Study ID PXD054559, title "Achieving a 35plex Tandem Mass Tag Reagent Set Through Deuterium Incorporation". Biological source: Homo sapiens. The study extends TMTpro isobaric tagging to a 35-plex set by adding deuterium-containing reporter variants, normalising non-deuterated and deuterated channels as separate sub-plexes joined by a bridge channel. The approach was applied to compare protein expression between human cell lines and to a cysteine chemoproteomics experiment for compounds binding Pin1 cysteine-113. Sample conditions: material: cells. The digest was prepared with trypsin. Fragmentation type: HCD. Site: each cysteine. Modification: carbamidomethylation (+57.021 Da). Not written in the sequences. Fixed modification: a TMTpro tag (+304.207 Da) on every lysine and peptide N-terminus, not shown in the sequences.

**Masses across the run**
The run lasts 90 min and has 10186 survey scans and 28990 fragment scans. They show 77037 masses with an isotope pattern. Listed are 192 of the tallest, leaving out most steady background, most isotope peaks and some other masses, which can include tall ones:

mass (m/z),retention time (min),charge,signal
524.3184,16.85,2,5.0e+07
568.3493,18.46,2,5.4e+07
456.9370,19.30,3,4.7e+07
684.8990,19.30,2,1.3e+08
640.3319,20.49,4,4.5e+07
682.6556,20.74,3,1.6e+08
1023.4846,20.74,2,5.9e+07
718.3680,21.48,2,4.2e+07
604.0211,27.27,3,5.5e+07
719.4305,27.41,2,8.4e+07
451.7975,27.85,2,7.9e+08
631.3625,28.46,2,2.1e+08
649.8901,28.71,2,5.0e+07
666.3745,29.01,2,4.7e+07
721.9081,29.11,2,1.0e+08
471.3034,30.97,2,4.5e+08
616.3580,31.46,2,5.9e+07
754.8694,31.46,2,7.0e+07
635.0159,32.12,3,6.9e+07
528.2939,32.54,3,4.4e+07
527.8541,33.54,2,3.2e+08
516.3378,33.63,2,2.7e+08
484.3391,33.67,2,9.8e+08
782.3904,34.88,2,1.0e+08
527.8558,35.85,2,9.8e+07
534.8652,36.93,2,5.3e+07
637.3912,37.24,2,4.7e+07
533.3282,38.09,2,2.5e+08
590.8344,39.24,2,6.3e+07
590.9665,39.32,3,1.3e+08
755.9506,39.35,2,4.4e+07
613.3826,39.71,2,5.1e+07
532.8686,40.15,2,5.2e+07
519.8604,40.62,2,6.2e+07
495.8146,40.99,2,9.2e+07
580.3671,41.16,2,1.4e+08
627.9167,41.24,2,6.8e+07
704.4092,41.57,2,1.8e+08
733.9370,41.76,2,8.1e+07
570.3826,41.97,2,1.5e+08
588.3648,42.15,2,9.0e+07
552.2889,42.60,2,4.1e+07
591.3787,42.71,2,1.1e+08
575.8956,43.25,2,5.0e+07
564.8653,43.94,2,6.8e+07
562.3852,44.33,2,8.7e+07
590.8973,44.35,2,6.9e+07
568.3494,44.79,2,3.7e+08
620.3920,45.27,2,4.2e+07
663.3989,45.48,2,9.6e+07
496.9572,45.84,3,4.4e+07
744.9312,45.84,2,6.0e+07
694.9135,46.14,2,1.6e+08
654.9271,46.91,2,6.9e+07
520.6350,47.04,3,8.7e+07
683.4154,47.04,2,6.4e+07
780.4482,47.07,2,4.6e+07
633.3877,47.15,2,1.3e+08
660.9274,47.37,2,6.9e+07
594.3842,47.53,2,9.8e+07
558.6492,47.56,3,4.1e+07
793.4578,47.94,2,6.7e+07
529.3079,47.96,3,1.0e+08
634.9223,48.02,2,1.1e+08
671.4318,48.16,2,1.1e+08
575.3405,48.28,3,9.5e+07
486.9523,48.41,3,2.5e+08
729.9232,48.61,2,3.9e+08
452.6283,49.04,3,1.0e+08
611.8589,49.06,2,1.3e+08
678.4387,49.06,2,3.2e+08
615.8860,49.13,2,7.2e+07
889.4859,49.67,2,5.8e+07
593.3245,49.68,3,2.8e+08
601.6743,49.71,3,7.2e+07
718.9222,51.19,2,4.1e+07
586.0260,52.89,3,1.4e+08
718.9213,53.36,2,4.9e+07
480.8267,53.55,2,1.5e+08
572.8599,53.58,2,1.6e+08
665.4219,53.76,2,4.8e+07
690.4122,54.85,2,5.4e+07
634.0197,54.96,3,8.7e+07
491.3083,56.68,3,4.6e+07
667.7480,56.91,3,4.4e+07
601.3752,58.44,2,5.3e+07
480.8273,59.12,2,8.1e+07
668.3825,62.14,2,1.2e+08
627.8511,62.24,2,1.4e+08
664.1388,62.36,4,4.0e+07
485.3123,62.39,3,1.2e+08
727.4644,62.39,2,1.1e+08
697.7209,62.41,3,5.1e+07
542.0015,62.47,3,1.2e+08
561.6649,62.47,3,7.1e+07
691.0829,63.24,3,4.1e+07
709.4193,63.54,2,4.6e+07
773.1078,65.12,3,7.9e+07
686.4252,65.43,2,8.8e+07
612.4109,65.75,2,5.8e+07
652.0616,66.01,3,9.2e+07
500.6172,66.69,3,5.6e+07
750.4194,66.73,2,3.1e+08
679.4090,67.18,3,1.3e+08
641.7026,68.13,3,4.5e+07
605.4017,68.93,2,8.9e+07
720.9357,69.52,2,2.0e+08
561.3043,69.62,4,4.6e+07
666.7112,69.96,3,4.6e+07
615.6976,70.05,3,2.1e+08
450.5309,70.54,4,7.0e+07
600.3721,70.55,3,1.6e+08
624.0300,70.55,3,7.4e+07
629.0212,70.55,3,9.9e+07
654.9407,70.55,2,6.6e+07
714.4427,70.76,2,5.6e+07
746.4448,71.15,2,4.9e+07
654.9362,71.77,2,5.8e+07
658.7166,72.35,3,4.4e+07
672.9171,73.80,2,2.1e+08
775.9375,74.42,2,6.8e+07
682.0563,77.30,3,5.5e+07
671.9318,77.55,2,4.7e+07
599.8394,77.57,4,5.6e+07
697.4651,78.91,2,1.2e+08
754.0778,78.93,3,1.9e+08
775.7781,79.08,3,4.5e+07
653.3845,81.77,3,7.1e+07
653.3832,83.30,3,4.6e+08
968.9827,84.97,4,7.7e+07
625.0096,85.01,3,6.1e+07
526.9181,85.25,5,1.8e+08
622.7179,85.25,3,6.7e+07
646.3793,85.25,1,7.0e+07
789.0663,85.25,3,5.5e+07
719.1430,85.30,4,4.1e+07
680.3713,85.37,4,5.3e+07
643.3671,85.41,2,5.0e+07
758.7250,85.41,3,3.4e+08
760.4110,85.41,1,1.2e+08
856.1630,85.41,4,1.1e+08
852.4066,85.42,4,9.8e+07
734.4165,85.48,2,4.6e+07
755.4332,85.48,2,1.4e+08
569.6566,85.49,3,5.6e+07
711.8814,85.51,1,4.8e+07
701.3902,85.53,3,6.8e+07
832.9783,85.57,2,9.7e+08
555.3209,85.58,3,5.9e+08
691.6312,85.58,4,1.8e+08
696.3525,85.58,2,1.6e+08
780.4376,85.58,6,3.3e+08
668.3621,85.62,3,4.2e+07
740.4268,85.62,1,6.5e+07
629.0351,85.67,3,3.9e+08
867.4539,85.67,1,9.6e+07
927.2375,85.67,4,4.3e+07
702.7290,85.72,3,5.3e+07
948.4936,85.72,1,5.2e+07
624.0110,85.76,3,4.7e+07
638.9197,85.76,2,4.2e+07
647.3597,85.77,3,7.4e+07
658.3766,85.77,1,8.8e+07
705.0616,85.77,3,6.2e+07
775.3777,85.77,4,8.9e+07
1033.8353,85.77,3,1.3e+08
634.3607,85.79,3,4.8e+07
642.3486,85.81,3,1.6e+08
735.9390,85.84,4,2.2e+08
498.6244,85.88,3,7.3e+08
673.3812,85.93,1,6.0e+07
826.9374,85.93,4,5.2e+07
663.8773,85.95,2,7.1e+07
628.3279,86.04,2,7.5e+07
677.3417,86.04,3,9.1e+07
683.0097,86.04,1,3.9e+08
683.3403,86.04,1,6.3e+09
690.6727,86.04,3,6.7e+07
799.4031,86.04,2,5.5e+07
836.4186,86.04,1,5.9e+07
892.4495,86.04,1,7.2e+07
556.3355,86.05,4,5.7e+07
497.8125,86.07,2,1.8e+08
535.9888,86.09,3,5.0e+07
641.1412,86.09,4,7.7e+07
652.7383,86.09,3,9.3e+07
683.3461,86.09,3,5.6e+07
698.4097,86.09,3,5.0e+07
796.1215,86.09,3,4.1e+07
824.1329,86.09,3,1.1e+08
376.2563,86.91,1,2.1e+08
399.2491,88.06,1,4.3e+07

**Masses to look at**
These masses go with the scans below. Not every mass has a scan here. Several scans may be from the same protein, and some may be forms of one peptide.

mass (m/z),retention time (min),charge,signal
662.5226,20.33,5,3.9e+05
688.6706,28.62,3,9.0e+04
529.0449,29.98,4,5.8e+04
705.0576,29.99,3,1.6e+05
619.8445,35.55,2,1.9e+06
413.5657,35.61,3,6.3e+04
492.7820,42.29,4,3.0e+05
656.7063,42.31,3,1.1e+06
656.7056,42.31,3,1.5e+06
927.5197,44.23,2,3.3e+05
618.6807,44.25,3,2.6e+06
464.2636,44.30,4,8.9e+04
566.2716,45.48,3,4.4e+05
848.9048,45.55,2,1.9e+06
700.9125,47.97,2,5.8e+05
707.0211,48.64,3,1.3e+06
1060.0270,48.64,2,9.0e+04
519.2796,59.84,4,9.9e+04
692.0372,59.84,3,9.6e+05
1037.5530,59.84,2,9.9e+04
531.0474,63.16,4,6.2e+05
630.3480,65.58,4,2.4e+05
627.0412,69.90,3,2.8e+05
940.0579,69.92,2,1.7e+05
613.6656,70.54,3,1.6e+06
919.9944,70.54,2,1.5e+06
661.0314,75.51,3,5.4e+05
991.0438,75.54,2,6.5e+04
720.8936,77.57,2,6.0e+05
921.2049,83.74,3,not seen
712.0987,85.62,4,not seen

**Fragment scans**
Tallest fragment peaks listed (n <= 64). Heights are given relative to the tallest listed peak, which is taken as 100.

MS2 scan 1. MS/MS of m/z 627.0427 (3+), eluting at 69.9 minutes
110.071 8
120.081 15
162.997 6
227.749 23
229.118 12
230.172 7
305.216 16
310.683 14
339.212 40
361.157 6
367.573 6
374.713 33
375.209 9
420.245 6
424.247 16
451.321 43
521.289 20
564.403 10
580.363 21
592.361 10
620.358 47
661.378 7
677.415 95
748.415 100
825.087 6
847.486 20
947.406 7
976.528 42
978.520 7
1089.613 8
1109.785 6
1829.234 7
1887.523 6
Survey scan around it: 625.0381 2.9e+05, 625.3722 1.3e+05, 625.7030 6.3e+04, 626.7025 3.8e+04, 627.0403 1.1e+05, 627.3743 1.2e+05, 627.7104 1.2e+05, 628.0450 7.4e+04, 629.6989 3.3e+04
Interpreted peaks: int(VE) (229.118), tag ion (305.216), y3^2+ (339.212), b1 (420.245), y1 (451.321), b2 (521.289), y2 (580.363), a3 (592.361), b3 (620.358), y3 (677.415), b4 (748.415), b5 (847.486), b6 (976.528), b7 (1089.613)
Proposed sequence: DTVQVELIPEK
Chance of being right: 99%
Other candidates: none found
Source protein: Sorting nexin-8 (SNX8, Q9Y5X2)

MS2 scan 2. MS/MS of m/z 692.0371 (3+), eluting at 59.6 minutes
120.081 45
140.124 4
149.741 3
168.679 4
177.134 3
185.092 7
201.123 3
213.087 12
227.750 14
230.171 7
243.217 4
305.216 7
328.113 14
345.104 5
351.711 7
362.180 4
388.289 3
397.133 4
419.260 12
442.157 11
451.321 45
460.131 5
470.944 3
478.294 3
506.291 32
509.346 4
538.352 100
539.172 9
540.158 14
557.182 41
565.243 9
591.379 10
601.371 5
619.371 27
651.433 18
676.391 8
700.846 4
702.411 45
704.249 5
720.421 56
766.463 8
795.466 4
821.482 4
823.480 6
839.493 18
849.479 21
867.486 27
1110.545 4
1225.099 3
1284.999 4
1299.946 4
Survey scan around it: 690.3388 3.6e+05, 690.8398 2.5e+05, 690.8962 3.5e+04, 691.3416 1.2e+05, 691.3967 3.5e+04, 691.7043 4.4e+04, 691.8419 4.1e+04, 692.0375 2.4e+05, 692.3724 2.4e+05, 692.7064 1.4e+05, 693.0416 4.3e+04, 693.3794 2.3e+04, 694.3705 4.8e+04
Interpreted peaks: immonium F (120.081), int(PD-CO) (185.092), int(SL) (201.123), int(PD) (213.087), tag ion (305.216), int(PDD) (328.113), int(DDN) (345.104), b1 (419.260), int(PDDN) (442.157), y1 (451.321), int(DDND) (460.131), a2 (478.294), b2 (506.291), y2 (538.352), int(PDDND) (557.182), a3 (591.379), b3-H2O (601.371), b3 (619.371), y3 (651.433), b4-H2O (702.411), b4 (720.421), y4 (766.463), a5 (839.493), b5-H2O (849.479), b5 (867.486), y7 (1110.545)
Proposed sequence: NSLTFPDDNDISK
Chance of being right: 99%
Other candidates: none found
Source protein: Rho-associated protein kinase 1 (ROCK1, Q13464)

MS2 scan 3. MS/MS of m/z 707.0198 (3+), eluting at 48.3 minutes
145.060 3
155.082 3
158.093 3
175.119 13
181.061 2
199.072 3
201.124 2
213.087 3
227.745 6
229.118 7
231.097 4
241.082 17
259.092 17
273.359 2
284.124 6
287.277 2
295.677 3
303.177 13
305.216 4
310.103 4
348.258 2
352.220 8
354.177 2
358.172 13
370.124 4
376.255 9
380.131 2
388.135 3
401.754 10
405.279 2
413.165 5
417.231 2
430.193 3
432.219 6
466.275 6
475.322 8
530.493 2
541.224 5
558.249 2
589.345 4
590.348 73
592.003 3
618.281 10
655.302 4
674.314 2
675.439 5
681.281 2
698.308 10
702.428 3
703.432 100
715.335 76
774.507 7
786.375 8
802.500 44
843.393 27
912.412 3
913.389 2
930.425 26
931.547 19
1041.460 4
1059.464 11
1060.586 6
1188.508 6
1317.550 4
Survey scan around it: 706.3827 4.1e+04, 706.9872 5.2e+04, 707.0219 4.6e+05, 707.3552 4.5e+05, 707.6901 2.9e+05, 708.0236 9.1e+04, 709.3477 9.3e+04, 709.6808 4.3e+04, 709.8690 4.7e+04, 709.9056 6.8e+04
Interpreted peaks: int(SG) (145.060), int(PG) (155.082), y1-NH3 (158.093), y1 (175.119), int(DL-CO) (201.124), int(DL) (229.118), int(EE-CO) (231.097), int(EE-H2O) (241.082), int(EE) (259.092), int(PGE) (284.124), y2 (303.177), tag ion (305.216), a1 (348.258), y6^2+ (358.172), int(EEE-H2O) (370.124), b1 (376.255), int(EEE) (388.135), int(PGEE) (413.165), y3 (432.219), b2 (475.322), int(PGEEQ) (541.224), b3 (590.348), y5 (618.281), a4 (675.439), y6-NH3 (698.308), b4 (703.432), y6 (715.335), a5 (774.507), y7 (786.375), b5 (802.500), y8 (843.393), y9-H2O (912.412), y9-NH3 (913.389), y9 (930.425), b6 (931.547), y10-H2O (1041.460), y10 (1059.464), b7 (1060.586), y11 (1188.508), y12 (1317.550)
Proposed sequence: AVDLVEEESGAPGEEQR
Chance of being right: 99%
Other candidates: none found
Source protein: Pre-mRNA-splicing factor ATP-dependent RNA helicase DHX16 (DHX16, O60231)

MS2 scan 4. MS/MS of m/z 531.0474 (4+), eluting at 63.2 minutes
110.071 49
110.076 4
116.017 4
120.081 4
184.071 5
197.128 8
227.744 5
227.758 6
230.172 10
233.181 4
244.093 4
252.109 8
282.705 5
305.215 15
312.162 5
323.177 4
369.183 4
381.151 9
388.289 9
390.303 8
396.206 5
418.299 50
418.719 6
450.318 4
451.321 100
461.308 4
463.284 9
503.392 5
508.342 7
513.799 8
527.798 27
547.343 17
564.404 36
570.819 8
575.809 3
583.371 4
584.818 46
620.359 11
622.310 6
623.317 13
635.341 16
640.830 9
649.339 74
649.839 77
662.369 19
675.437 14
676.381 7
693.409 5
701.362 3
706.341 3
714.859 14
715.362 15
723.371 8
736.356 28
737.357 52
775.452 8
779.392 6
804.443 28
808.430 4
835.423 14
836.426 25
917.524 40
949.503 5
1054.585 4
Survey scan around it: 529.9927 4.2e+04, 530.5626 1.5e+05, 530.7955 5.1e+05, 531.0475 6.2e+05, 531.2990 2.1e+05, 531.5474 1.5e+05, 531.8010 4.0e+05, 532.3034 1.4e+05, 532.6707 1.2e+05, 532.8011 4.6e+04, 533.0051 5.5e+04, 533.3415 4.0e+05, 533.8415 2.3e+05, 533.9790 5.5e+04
Interpreted peaks: immonium H (110.071), int(NE) (244.093), int(HN) (252.109), y2^2+ (282.705), tag ion (305.215), int(HNE) (381.151), a1 (390.303), b1 (418.299), y1 (451.321), b6^2+ (527.798), b2 (547.343), y2 (564.404), b7-H2O^2+ (575.809), b7^2+ (584.818), b8-NH3^2+ (640.830), b8^2+ (649.339), b8^2+ iso1 (649.839), y3-NH3 (675.437), b3 (676.381), b9-NH3^2+ (706.341), b9^2+ (714.859), b9^2+ iso1 (715.362), b4 (804.443), b11^2+ (835.423), b5 (917.524), b6 (1054.585)
Proposed sequence: LEEQLHNEMQLK isolated at M+1
Chance of being right: 99%
Other candidates: none found
Source protein: Rho-associated protein kinase 1 (ROCK1, Q13464)

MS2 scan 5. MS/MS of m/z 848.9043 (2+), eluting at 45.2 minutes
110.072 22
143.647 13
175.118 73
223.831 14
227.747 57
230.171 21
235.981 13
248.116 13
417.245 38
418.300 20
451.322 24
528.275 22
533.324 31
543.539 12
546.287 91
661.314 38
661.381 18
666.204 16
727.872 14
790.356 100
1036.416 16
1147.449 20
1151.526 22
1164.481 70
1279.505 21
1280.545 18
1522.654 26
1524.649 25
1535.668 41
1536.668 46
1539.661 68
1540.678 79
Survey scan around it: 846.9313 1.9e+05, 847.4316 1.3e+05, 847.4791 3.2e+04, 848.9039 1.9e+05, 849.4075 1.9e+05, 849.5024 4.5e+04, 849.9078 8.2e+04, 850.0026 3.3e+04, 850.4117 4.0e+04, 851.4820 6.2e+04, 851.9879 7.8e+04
Interpreted peaks: y1 (175.118), y3 (417.245), b1 (418.300), y4-H2O (528.275), b2 (533.324), y4 (546.287), y5 (661.314), b3 (661.381), y6 (790.356), y8 (1036.416), y9-NH3 (1147.449), b7 (1151.526), y9 (1164.481), y10 (1279.505)
Proposed sequence: LDQMDEDELER
Chance of being right: 99%
Other candidates: none found
Source protein: Thioredoxin domain-containing protein 9 (TXNDC9, O14530)

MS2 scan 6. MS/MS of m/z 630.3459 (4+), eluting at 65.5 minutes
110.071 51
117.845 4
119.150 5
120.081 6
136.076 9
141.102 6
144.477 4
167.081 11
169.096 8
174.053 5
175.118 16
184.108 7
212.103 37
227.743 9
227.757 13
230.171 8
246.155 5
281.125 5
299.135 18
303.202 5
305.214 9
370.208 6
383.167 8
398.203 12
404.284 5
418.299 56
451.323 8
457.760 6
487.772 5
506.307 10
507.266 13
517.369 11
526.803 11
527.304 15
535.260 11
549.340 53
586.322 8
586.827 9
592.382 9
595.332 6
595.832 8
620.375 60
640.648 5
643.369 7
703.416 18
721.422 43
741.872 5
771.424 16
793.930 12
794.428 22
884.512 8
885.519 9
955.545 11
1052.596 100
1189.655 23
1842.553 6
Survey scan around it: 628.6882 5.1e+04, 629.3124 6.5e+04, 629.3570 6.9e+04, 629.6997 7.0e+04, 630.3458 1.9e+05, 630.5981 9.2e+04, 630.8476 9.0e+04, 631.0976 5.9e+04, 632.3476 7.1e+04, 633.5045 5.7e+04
Interpreted peaks: immonium H (110.071), immonium F (120.081), int(PA-CO) (141.102), int(PA) (169.096), y1 (175.118), int(PN-CO) (184.108), int(PN) (212.103), y2 (246.155), int(NPS-H2O) (281.125), int(NPS) (299.135), tag ion (305.214), int(PSNV) (398.203), b1 (418.299), y4 (506.307), y10^2+ (526.803), int(PSNVH) (535.260), b2 (549.340), a3 (592.382), y11^2+ (595.332), b3 (620.375), y5 (643.369), b4-H2O (703.416), b4 (721.422), y7 (771.424), y15^2+ (793.930), y15^2+ iso1 (794.428), y8 (884.512), y9 (955.545), y10 (1052.596), y11 (1189.655)
Proposed sequence: LMATPNPSNVHPALGAHFIAR
Chance of being right: 99%
Other candidates: none found
Source protein: RNA-binding protein with multiple splicing 2 (RBPMS2, Q6ZRY4)

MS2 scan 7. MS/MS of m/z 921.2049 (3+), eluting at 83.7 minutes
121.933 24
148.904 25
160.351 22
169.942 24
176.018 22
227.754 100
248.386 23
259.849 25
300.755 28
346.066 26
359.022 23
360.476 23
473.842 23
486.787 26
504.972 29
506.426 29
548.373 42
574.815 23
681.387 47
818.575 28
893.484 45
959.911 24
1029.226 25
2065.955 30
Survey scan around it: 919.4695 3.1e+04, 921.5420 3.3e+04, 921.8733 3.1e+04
Interpreted peaks: nothing assigned
Proposed sequence: unidentified

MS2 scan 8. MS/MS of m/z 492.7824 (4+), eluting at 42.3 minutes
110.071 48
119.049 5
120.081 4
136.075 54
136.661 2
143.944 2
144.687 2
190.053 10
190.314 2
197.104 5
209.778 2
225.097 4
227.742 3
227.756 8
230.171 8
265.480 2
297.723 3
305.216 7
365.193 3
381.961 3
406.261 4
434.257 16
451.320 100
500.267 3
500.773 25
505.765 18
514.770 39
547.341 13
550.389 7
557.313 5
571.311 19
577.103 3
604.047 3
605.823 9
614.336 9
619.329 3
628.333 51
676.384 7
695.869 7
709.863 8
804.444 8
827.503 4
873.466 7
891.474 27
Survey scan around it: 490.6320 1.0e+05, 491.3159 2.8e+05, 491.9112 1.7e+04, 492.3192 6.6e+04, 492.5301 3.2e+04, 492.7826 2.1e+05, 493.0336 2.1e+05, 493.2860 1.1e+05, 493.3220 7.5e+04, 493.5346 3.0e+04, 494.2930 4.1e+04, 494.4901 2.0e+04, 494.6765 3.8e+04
Interpreted peaks: immonium H (110.071), immonium Y (136.075), int(SH-CO) (197.104), int(SH) (225.097), tag ion (305.216), int(HIN) (365.193), a1 (406.261), b1 (434.257), y1 (451.320), b6-H2O^2+ (505.765), b6^2+ (514.770), b2 (547.341), y2 (550.389), b7^2+ (571.311), b8-H2O^2+ (619.329), b8^2+ (628.333), b3 (676.384), b9^2+ (709.863), b4 (804.444), b5-H2O (873.466), b5 (891.474)
Proposed sequence: ELEQSHINYVK
Chance of being right: 99%
Other candidates: none found
Source protein: GRIP and coiled-coil domain-containing protein 2 (GCC2, Q8IWJ2)

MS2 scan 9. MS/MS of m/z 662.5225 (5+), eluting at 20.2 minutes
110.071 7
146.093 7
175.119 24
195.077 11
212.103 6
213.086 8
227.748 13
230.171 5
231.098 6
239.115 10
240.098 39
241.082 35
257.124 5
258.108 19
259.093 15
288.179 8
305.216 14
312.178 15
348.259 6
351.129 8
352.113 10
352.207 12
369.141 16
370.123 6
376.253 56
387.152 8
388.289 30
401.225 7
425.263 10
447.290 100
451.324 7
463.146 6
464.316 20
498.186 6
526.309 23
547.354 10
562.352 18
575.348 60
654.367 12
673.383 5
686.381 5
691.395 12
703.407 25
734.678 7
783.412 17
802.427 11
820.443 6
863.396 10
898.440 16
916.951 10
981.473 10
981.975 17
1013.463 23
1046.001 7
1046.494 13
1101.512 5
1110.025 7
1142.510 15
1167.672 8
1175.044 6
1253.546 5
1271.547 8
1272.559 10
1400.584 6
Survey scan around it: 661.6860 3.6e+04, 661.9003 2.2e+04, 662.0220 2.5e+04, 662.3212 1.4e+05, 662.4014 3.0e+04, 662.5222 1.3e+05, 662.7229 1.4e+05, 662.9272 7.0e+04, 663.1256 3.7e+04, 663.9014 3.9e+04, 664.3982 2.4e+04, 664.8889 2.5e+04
Interpreted peaks: immonium H (110.071), y1 (175.119), int(EE-CO) (231.098), int(QE-H2O) (240.098), int(EE-H2O) (241.082), int(QQ) (257.124), int(QE) (258.108), int(EE) (259.093), tag ion (305.216), y2 (312.178), a1 (348.259), int(QEE-H2O) (369.141), b1 (376.253), int(QEE) (387.152), y3 (425.263), b2 (447.290), y4 (526.309), a3 (547.354), int(EK) (562.352), b3 (575.348), y5 (654.367), int(EEK-H2O) (673.383), b4-NH3 (686.381), int(EEK) (691.395), b4 (703.407), y6 (783.412), int(EEKE) (820.443), y7 (898.440), y12^2+ (916.951), y13^2+ (981.473), y13^2+ iso1 (981.975), y8 (1013.463), y14^2+ (1046.001), y14^2+ iso1 (1046.494), y15-NH3^2+ (1101.512), y15^2+ (1110.025), y9 (1142.510), y10-H2O (1253.546), y10 (1271.547), y10 iso1 (1272.559), y11 (1400.584)
Proposed sequence: AAQQQEEQEEKEEEDDEQTLHR isolated at M+1
Chance of being right: 98%
Other candidates: none found
Source protein: Immunoglobulin-binding protein 1 (IGBP1, P78318)

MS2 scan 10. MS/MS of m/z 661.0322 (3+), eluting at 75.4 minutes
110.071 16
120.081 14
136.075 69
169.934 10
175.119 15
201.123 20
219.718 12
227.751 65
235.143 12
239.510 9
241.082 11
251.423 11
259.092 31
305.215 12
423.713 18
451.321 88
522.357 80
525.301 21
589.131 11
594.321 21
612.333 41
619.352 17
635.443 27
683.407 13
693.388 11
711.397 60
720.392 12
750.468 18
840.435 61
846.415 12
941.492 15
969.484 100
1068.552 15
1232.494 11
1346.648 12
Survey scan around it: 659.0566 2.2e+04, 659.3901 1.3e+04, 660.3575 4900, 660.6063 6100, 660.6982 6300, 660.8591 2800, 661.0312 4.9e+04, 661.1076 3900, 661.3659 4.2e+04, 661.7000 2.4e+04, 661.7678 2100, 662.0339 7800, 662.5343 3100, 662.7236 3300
Interpreted peaks: immonium Y (136.075), int(EE-H2O) (241.082), int(EE) (259.092), tag ion (305.215), y1 (451.321), y2 (522.357), b2 (525.301), b3-H2O (594.321), b3 (612.333), y3 (635.443), a4 (683.407), b4-H2O (693.388), b4 (711.397), y10-NH3^2+ (720.392), y4 (750.468), b5 (840.435), a6 (941.492), b6 (969.484), b7 (1068.552), b9 (1346.648)
Proposed sequence: GYSVEEVYDLAK
Chance of being right: 99%
Other candidates: none found
Source protein: Zinc finger protein 638 (ZNF638, Q14966)

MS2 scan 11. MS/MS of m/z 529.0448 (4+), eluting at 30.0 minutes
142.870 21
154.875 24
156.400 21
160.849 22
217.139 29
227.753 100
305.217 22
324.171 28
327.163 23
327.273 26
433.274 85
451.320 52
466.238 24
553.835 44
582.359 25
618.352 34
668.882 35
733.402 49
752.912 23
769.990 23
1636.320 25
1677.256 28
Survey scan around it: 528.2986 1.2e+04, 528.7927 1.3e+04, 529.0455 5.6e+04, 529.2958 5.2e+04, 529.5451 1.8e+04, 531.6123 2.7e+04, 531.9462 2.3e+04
Interpreted peaks: b1 (433.274), y1 (451.320), y7^2+ (553.835), y2 (582.359), y8^2+ (618.352), y9^2+ (668.882), y10^2+ (733.402)
Proposed sequence: QSQETEARPSIMK
Chance of being right: 99%
Other candidates: none found
Source protein: Zinc finger protein 638 (ZNF638, Q14966)

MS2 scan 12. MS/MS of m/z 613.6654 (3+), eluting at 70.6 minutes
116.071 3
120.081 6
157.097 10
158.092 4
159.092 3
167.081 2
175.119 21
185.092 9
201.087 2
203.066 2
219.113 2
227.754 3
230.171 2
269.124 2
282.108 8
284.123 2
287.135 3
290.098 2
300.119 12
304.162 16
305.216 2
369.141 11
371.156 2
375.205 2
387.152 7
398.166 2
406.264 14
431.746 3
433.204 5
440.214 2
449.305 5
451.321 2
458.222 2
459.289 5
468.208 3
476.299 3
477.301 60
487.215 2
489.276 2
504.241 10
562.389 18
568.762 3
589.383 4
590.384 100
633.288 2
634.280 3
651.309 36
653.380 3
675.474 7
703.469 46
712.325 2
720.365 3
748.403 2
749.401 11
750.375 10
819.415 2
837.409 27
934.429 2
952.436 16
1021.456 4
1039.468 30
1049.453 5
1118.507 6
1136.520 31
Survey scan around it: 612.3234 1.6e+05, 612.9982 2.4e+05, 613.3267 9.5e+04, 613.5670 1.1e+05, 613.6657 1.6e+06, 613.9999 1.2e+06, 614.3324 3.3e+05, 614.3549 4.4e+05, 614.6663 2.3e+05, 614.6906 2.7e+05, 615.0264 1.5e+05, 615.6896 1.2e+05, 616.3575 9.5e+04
Interpreted peaks: immonium F (120.081), int(PS-CO) (157.097), y1-NH3 (158.092), int(PS-H2O) (167.081), y1 (175.119), int(PS) (185.092), int(AE) (201.087), int(SD) (203.066), int(FA) (219.113), int(PSD-H2O) (282.108), y2-NH3 (287.135), int(SDS) (290.098), int(PSD) (300.119), y2 (304.162), tag ion (305.216), int(PSDS) (387.152), b1 (406.264), y3 (433.204), a2 (449.305), b2-H2O (459.289), y8-NH3^2+ (468.208), b2 (477.301), y4-NH3 (487.215), y4 (504.241), a3 (562.389), y10^2+ (568.762), b3 (590.384), int(PSDSVF) (633.288), y5-NH3 (634.280), y5 (651.309), a4 (675.474), b4 (703.469), y6 (750.375), y7 (837.409), y8-H2O (934.429), y8 (952.436), y9-H2O (1021.456), y9 (1039.468), y10-H2O (1118.507), y10 (1136.520)
Proposed sequence: TALLPSDSVFAEER
Chance of being right: 99%
Other candidates: none found
Source protein: Zinc finger protein 638 (ZNF638, Q14966)

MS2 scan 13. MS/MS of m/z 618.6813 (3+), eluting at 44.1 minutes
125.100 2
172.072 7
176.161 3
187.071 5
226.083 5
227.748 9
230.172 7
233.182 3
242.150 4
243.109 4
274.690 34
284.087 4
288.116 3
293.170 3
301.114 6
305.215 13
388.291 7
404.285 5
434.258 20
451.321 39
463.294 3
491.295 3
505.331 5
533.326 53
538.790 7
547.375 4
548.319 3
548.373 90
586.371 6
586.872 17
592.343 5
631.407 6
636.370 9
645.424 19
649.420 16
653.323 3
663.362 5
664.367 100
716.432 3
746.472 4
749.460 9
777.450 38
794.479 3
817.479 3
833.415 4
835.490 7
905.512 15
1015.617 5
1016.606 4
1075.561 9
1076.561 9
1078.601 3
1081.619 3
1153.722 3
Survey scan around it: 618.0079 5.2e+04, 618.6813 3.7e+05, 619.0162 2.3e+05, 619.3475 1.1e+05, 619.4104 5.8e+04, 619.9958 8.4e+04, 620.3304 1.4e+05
Interpreted peaks: int(NG) (172.072), int(GE) (187.071), int(LQ) (242.150), int(QN) (243.109), y2^2+ (274.690), int(NGE) (301.114), tag ion (305.215), b1 (434.258), y1 (451.321), a2 (505.331), b2 (533.326), y2 (548.373), y3-H2O (631.407), a3 (636.370), y3 (649.420), b3 (664.367), a4 (749.460), b4 (777.450), y5-H2O (817.479), y5 (835.490), b5 (905.512)
Proposed sequence: EVMLQNGETPK
Chance of being right: 99%
Other candidates: none found
Source protein: Chromodomain-helicase-DNA-binding protein 4 (CHD4, Q14839)

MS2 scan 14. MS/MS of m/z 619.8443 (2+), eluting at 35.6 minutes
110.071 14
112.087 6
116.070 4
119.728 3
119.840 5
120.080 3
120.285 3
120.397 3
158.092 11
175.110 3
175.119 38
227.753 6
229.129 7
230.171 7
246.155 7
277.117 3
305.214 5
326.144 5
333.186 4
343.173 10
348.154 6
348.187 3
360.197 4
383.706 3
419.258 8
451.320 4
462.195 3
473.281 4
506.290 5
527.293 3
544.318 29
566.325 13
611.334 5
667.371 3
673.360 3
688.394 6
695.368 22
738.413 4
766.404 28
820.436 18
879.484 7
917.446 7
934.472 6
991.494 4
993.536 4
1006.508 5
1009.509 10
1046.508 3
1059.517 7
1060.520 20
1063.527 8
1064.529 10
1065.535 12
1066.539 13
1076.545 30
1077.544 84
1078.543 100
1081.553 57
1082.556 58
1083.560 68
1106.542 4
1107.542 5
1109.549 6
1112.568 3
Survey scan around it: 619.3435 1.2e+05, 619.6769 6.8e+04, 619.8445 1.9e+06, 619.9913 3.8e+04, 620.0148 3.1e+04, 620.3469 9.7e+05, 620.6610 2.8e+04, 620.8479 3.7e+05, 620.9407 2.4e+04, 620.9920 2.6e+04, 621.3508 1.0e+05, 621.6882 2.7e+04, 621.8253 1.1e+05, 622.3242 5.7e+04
Interpreted peaks: immonium R-NH3 (112.087), immonium F (120.080), y1-NH3 (158.092), y1 (175.119), y2-NH3 (229.129), y2 (246.155), tag ion (305.214), y3-NH3 (343.173), int(FEA) (348.154), y3 (360.197), b1 (419.258), y4 (473.281), y5-NH3 (527.293), y5 (544.318), b2 (566.325), p-NH3^2+ (611.334), a3 (667.371), y6 (673.360), b3 (695.368), a4 (738.413), b4 (766.404), y7 (820.436), b5 (879.484), b6 (993.536)
Proposed sequence: NFEALNAR
Chance of being right: 99%
Other candidates: none found
Source protein: Chromodomain-helicase-DNA-binding protein 4 (CHD4, Q14839)

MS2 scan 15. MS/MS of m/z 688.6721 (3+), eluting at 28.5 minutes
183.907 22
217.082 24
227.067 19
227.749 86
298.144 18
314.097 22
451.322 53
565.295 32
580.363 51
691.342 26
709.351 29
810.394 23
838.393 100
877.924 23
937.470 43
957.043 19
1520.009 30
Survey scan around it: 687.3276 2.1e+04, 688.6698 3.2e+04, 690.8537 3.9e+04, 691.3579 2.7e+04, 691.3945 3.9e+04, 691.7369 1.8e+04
Interpreted peaks: int(SE) (217.082), y1 (451.322), b2 (565.295), y2 (580.363), b4-H2O (691.342), b4 (709.351), a5 (810.394), b5 (838.393), b6 (937.470)
Proposed sequence: EMGSEVSEDSEEK
Chance of being right: 99%
Other candidates: none found
Source protein: GRIP and coiled-coil domain-containing protein 2 (GCC2, Q8IWJ2)

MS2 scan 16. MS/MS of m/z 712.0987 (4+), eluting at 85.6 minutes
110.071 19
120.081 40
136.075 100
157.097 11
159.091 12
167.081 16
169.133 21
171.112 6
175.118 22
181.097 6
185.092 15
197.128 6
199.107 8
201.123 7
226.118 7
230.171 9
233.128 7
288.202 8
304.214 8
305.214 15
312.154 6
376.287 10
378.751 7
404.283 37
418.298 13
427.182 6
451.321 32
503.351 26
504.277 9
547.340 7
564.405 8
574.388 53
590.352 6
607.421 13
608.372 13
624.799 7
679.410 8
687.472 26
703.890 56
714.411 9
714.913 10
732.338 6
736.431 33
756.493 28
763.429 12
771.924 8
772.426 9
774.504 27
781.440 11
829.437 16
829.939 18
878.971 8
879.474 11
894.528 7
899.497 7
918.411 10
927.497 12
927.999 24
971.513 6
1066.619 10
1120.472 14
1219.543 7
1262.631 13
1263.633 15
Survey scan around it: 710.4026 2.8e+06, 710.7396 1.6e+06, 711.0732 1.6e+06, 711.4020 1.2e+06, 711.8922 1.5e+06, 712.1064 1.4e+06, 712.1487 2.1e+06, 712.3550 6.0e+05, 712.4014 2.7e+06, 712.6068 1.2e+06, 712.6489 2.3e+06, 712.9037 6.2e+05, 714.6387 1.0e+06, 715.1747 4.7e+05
Interpreted peaks: immonium H (110.071), immonium F (120.081), immonium Y (136.075), immonium W (159.091), y1 (175.118), tag ion (305.214), a1 (376.287), b1 (404.283), b3-H2O (590.352), b3 (608.372), b4 (679.410), y5 (732.338), b5 (736.431), b6 (899.497), y6 (918.411), y8 (1120.472), y9 (1219.543)
Proposed sequence: VFGAGYPSLPTMTVSDWYEQHR
Chance of being right: 90%
Other candidates: none found
Source protein: Immunoglobulin-binding protein 1 (IGBP1, P78318)

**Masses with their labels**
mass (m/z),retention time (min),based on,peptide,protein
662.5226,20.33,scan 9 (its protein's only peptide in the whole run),AAQQQEEQEEKEEEDDEQTLHR isolated at M+1,IGBP1 (rests on one peptide)
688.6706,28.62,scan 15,EMGSEVSEDSEEK,GCC2
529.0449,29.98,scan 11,QSQETEARPSIMK,ZNF638
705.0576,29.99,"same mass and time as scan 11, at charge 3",QSQETEARPSIMK,ZNF638
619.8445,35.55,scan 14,NFEALNAR,CHD4
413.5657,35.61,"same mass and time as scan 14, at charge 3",NFEALNAR,CHD4
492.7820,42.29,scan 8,ELEQSHINYVK,GCC2
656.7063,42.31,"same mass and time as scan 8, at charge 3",ELEQSHINYVK,GCC2
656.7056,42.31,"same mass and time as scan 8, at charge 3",ELEQSHINYVK,GCC2
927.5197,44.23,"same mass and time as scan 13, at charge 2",EVMLQNGETPK,CHD4
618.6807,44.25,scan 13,EVMLQNGETPK,CHD4
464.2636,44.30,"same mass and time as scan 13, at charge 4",EVMLQNGETPK,CHD4
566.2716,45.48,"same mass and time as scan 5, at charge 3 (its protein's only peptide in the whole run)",LDQMDEDELER,TXNDC9 (rests on one peptide)
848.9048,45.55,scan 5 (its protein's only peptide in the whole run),LDQMDEDELER,TXNDC9 (rests on one peptide)
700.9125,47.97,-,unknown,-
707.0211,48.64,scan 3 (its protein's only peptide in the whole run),AVDLVEEESGAPGEEQR,DHX16 (rests on one peptide)
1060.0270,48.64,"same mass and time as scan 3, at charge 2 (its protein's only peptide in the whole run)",AVDLVEEESGAPGEEQR,DHX16 (rests on one peptide)
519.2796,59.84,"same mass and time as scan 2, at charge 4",NSLTFPDDNDISK,ROCK1
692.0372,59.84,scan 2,NSLTFPDDNDISK,ROCK1
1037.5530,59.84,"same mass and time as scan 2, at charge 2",NSLTFPDDNDISK,ROCK1
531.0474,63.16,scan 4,LEEQLHNEMQLK isolated at M+1,ROCK1
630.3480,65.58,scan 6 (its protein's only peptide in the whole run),LMATPNPSNVHPALGAHFIAR,RBPMS2 (rests on one peptide)
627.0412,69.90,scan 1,DTVQVELIPEK,SNX8
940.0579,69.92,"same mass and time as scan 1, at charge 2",DTVQVELIPEK,SNX8
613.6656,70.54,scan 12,TALLPSDSVFAEER,ZNF638
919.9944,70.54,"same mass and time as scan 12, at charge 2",TALLPSDSVFAEER,ZNF638
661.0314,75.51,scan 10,GYSVEEVYDLAK,ZNF638
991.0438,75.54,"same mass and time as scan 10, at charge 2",GYSVEEVYDLAK,ZNF638
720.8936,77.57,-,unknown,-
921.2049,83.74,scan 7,unknown,-
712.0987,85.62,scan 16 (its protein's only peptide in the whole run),VFGAGYPSLPTMTVSDWYEQHR,IGBP1 (rests on one peptide)

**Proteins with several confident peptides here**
- Scans 2 and 4: 2 peptides of Rho-associated protein kinase 1 (ROCK1, Q13464). These scans cover residues 295-307 and 435-446 of its 1354 residues.
- Scans 8 and 15: 2 peptides of GRIP and coiled-coil domain-containing protein 2 (GCC2, Q8IWJ2). These scans cover residues 119-129 and 765-777 of its 1684 residues.
- Scans 9 and 16: 2 peptides of Immunoglobulin-binding protein 1 (IGBP1, P78318). These scans cover residues 254-275 and 296-317 of its 339 residues.
- Scans 10, 11 and 12: 3 peptides of Zinc finger protein 638 (ZNF638, Q14966). These scans cover residues 916-927, 1221-1234 and 1489-1501 of its 1978 residues.
- Scans 13 and 14: 2 peptides of Chromodomain-helicase-DNA-binding protein 4 (CHD4, Q14839). These scans cover residues 993-1000 and 1671-1681 of its 1912 residues.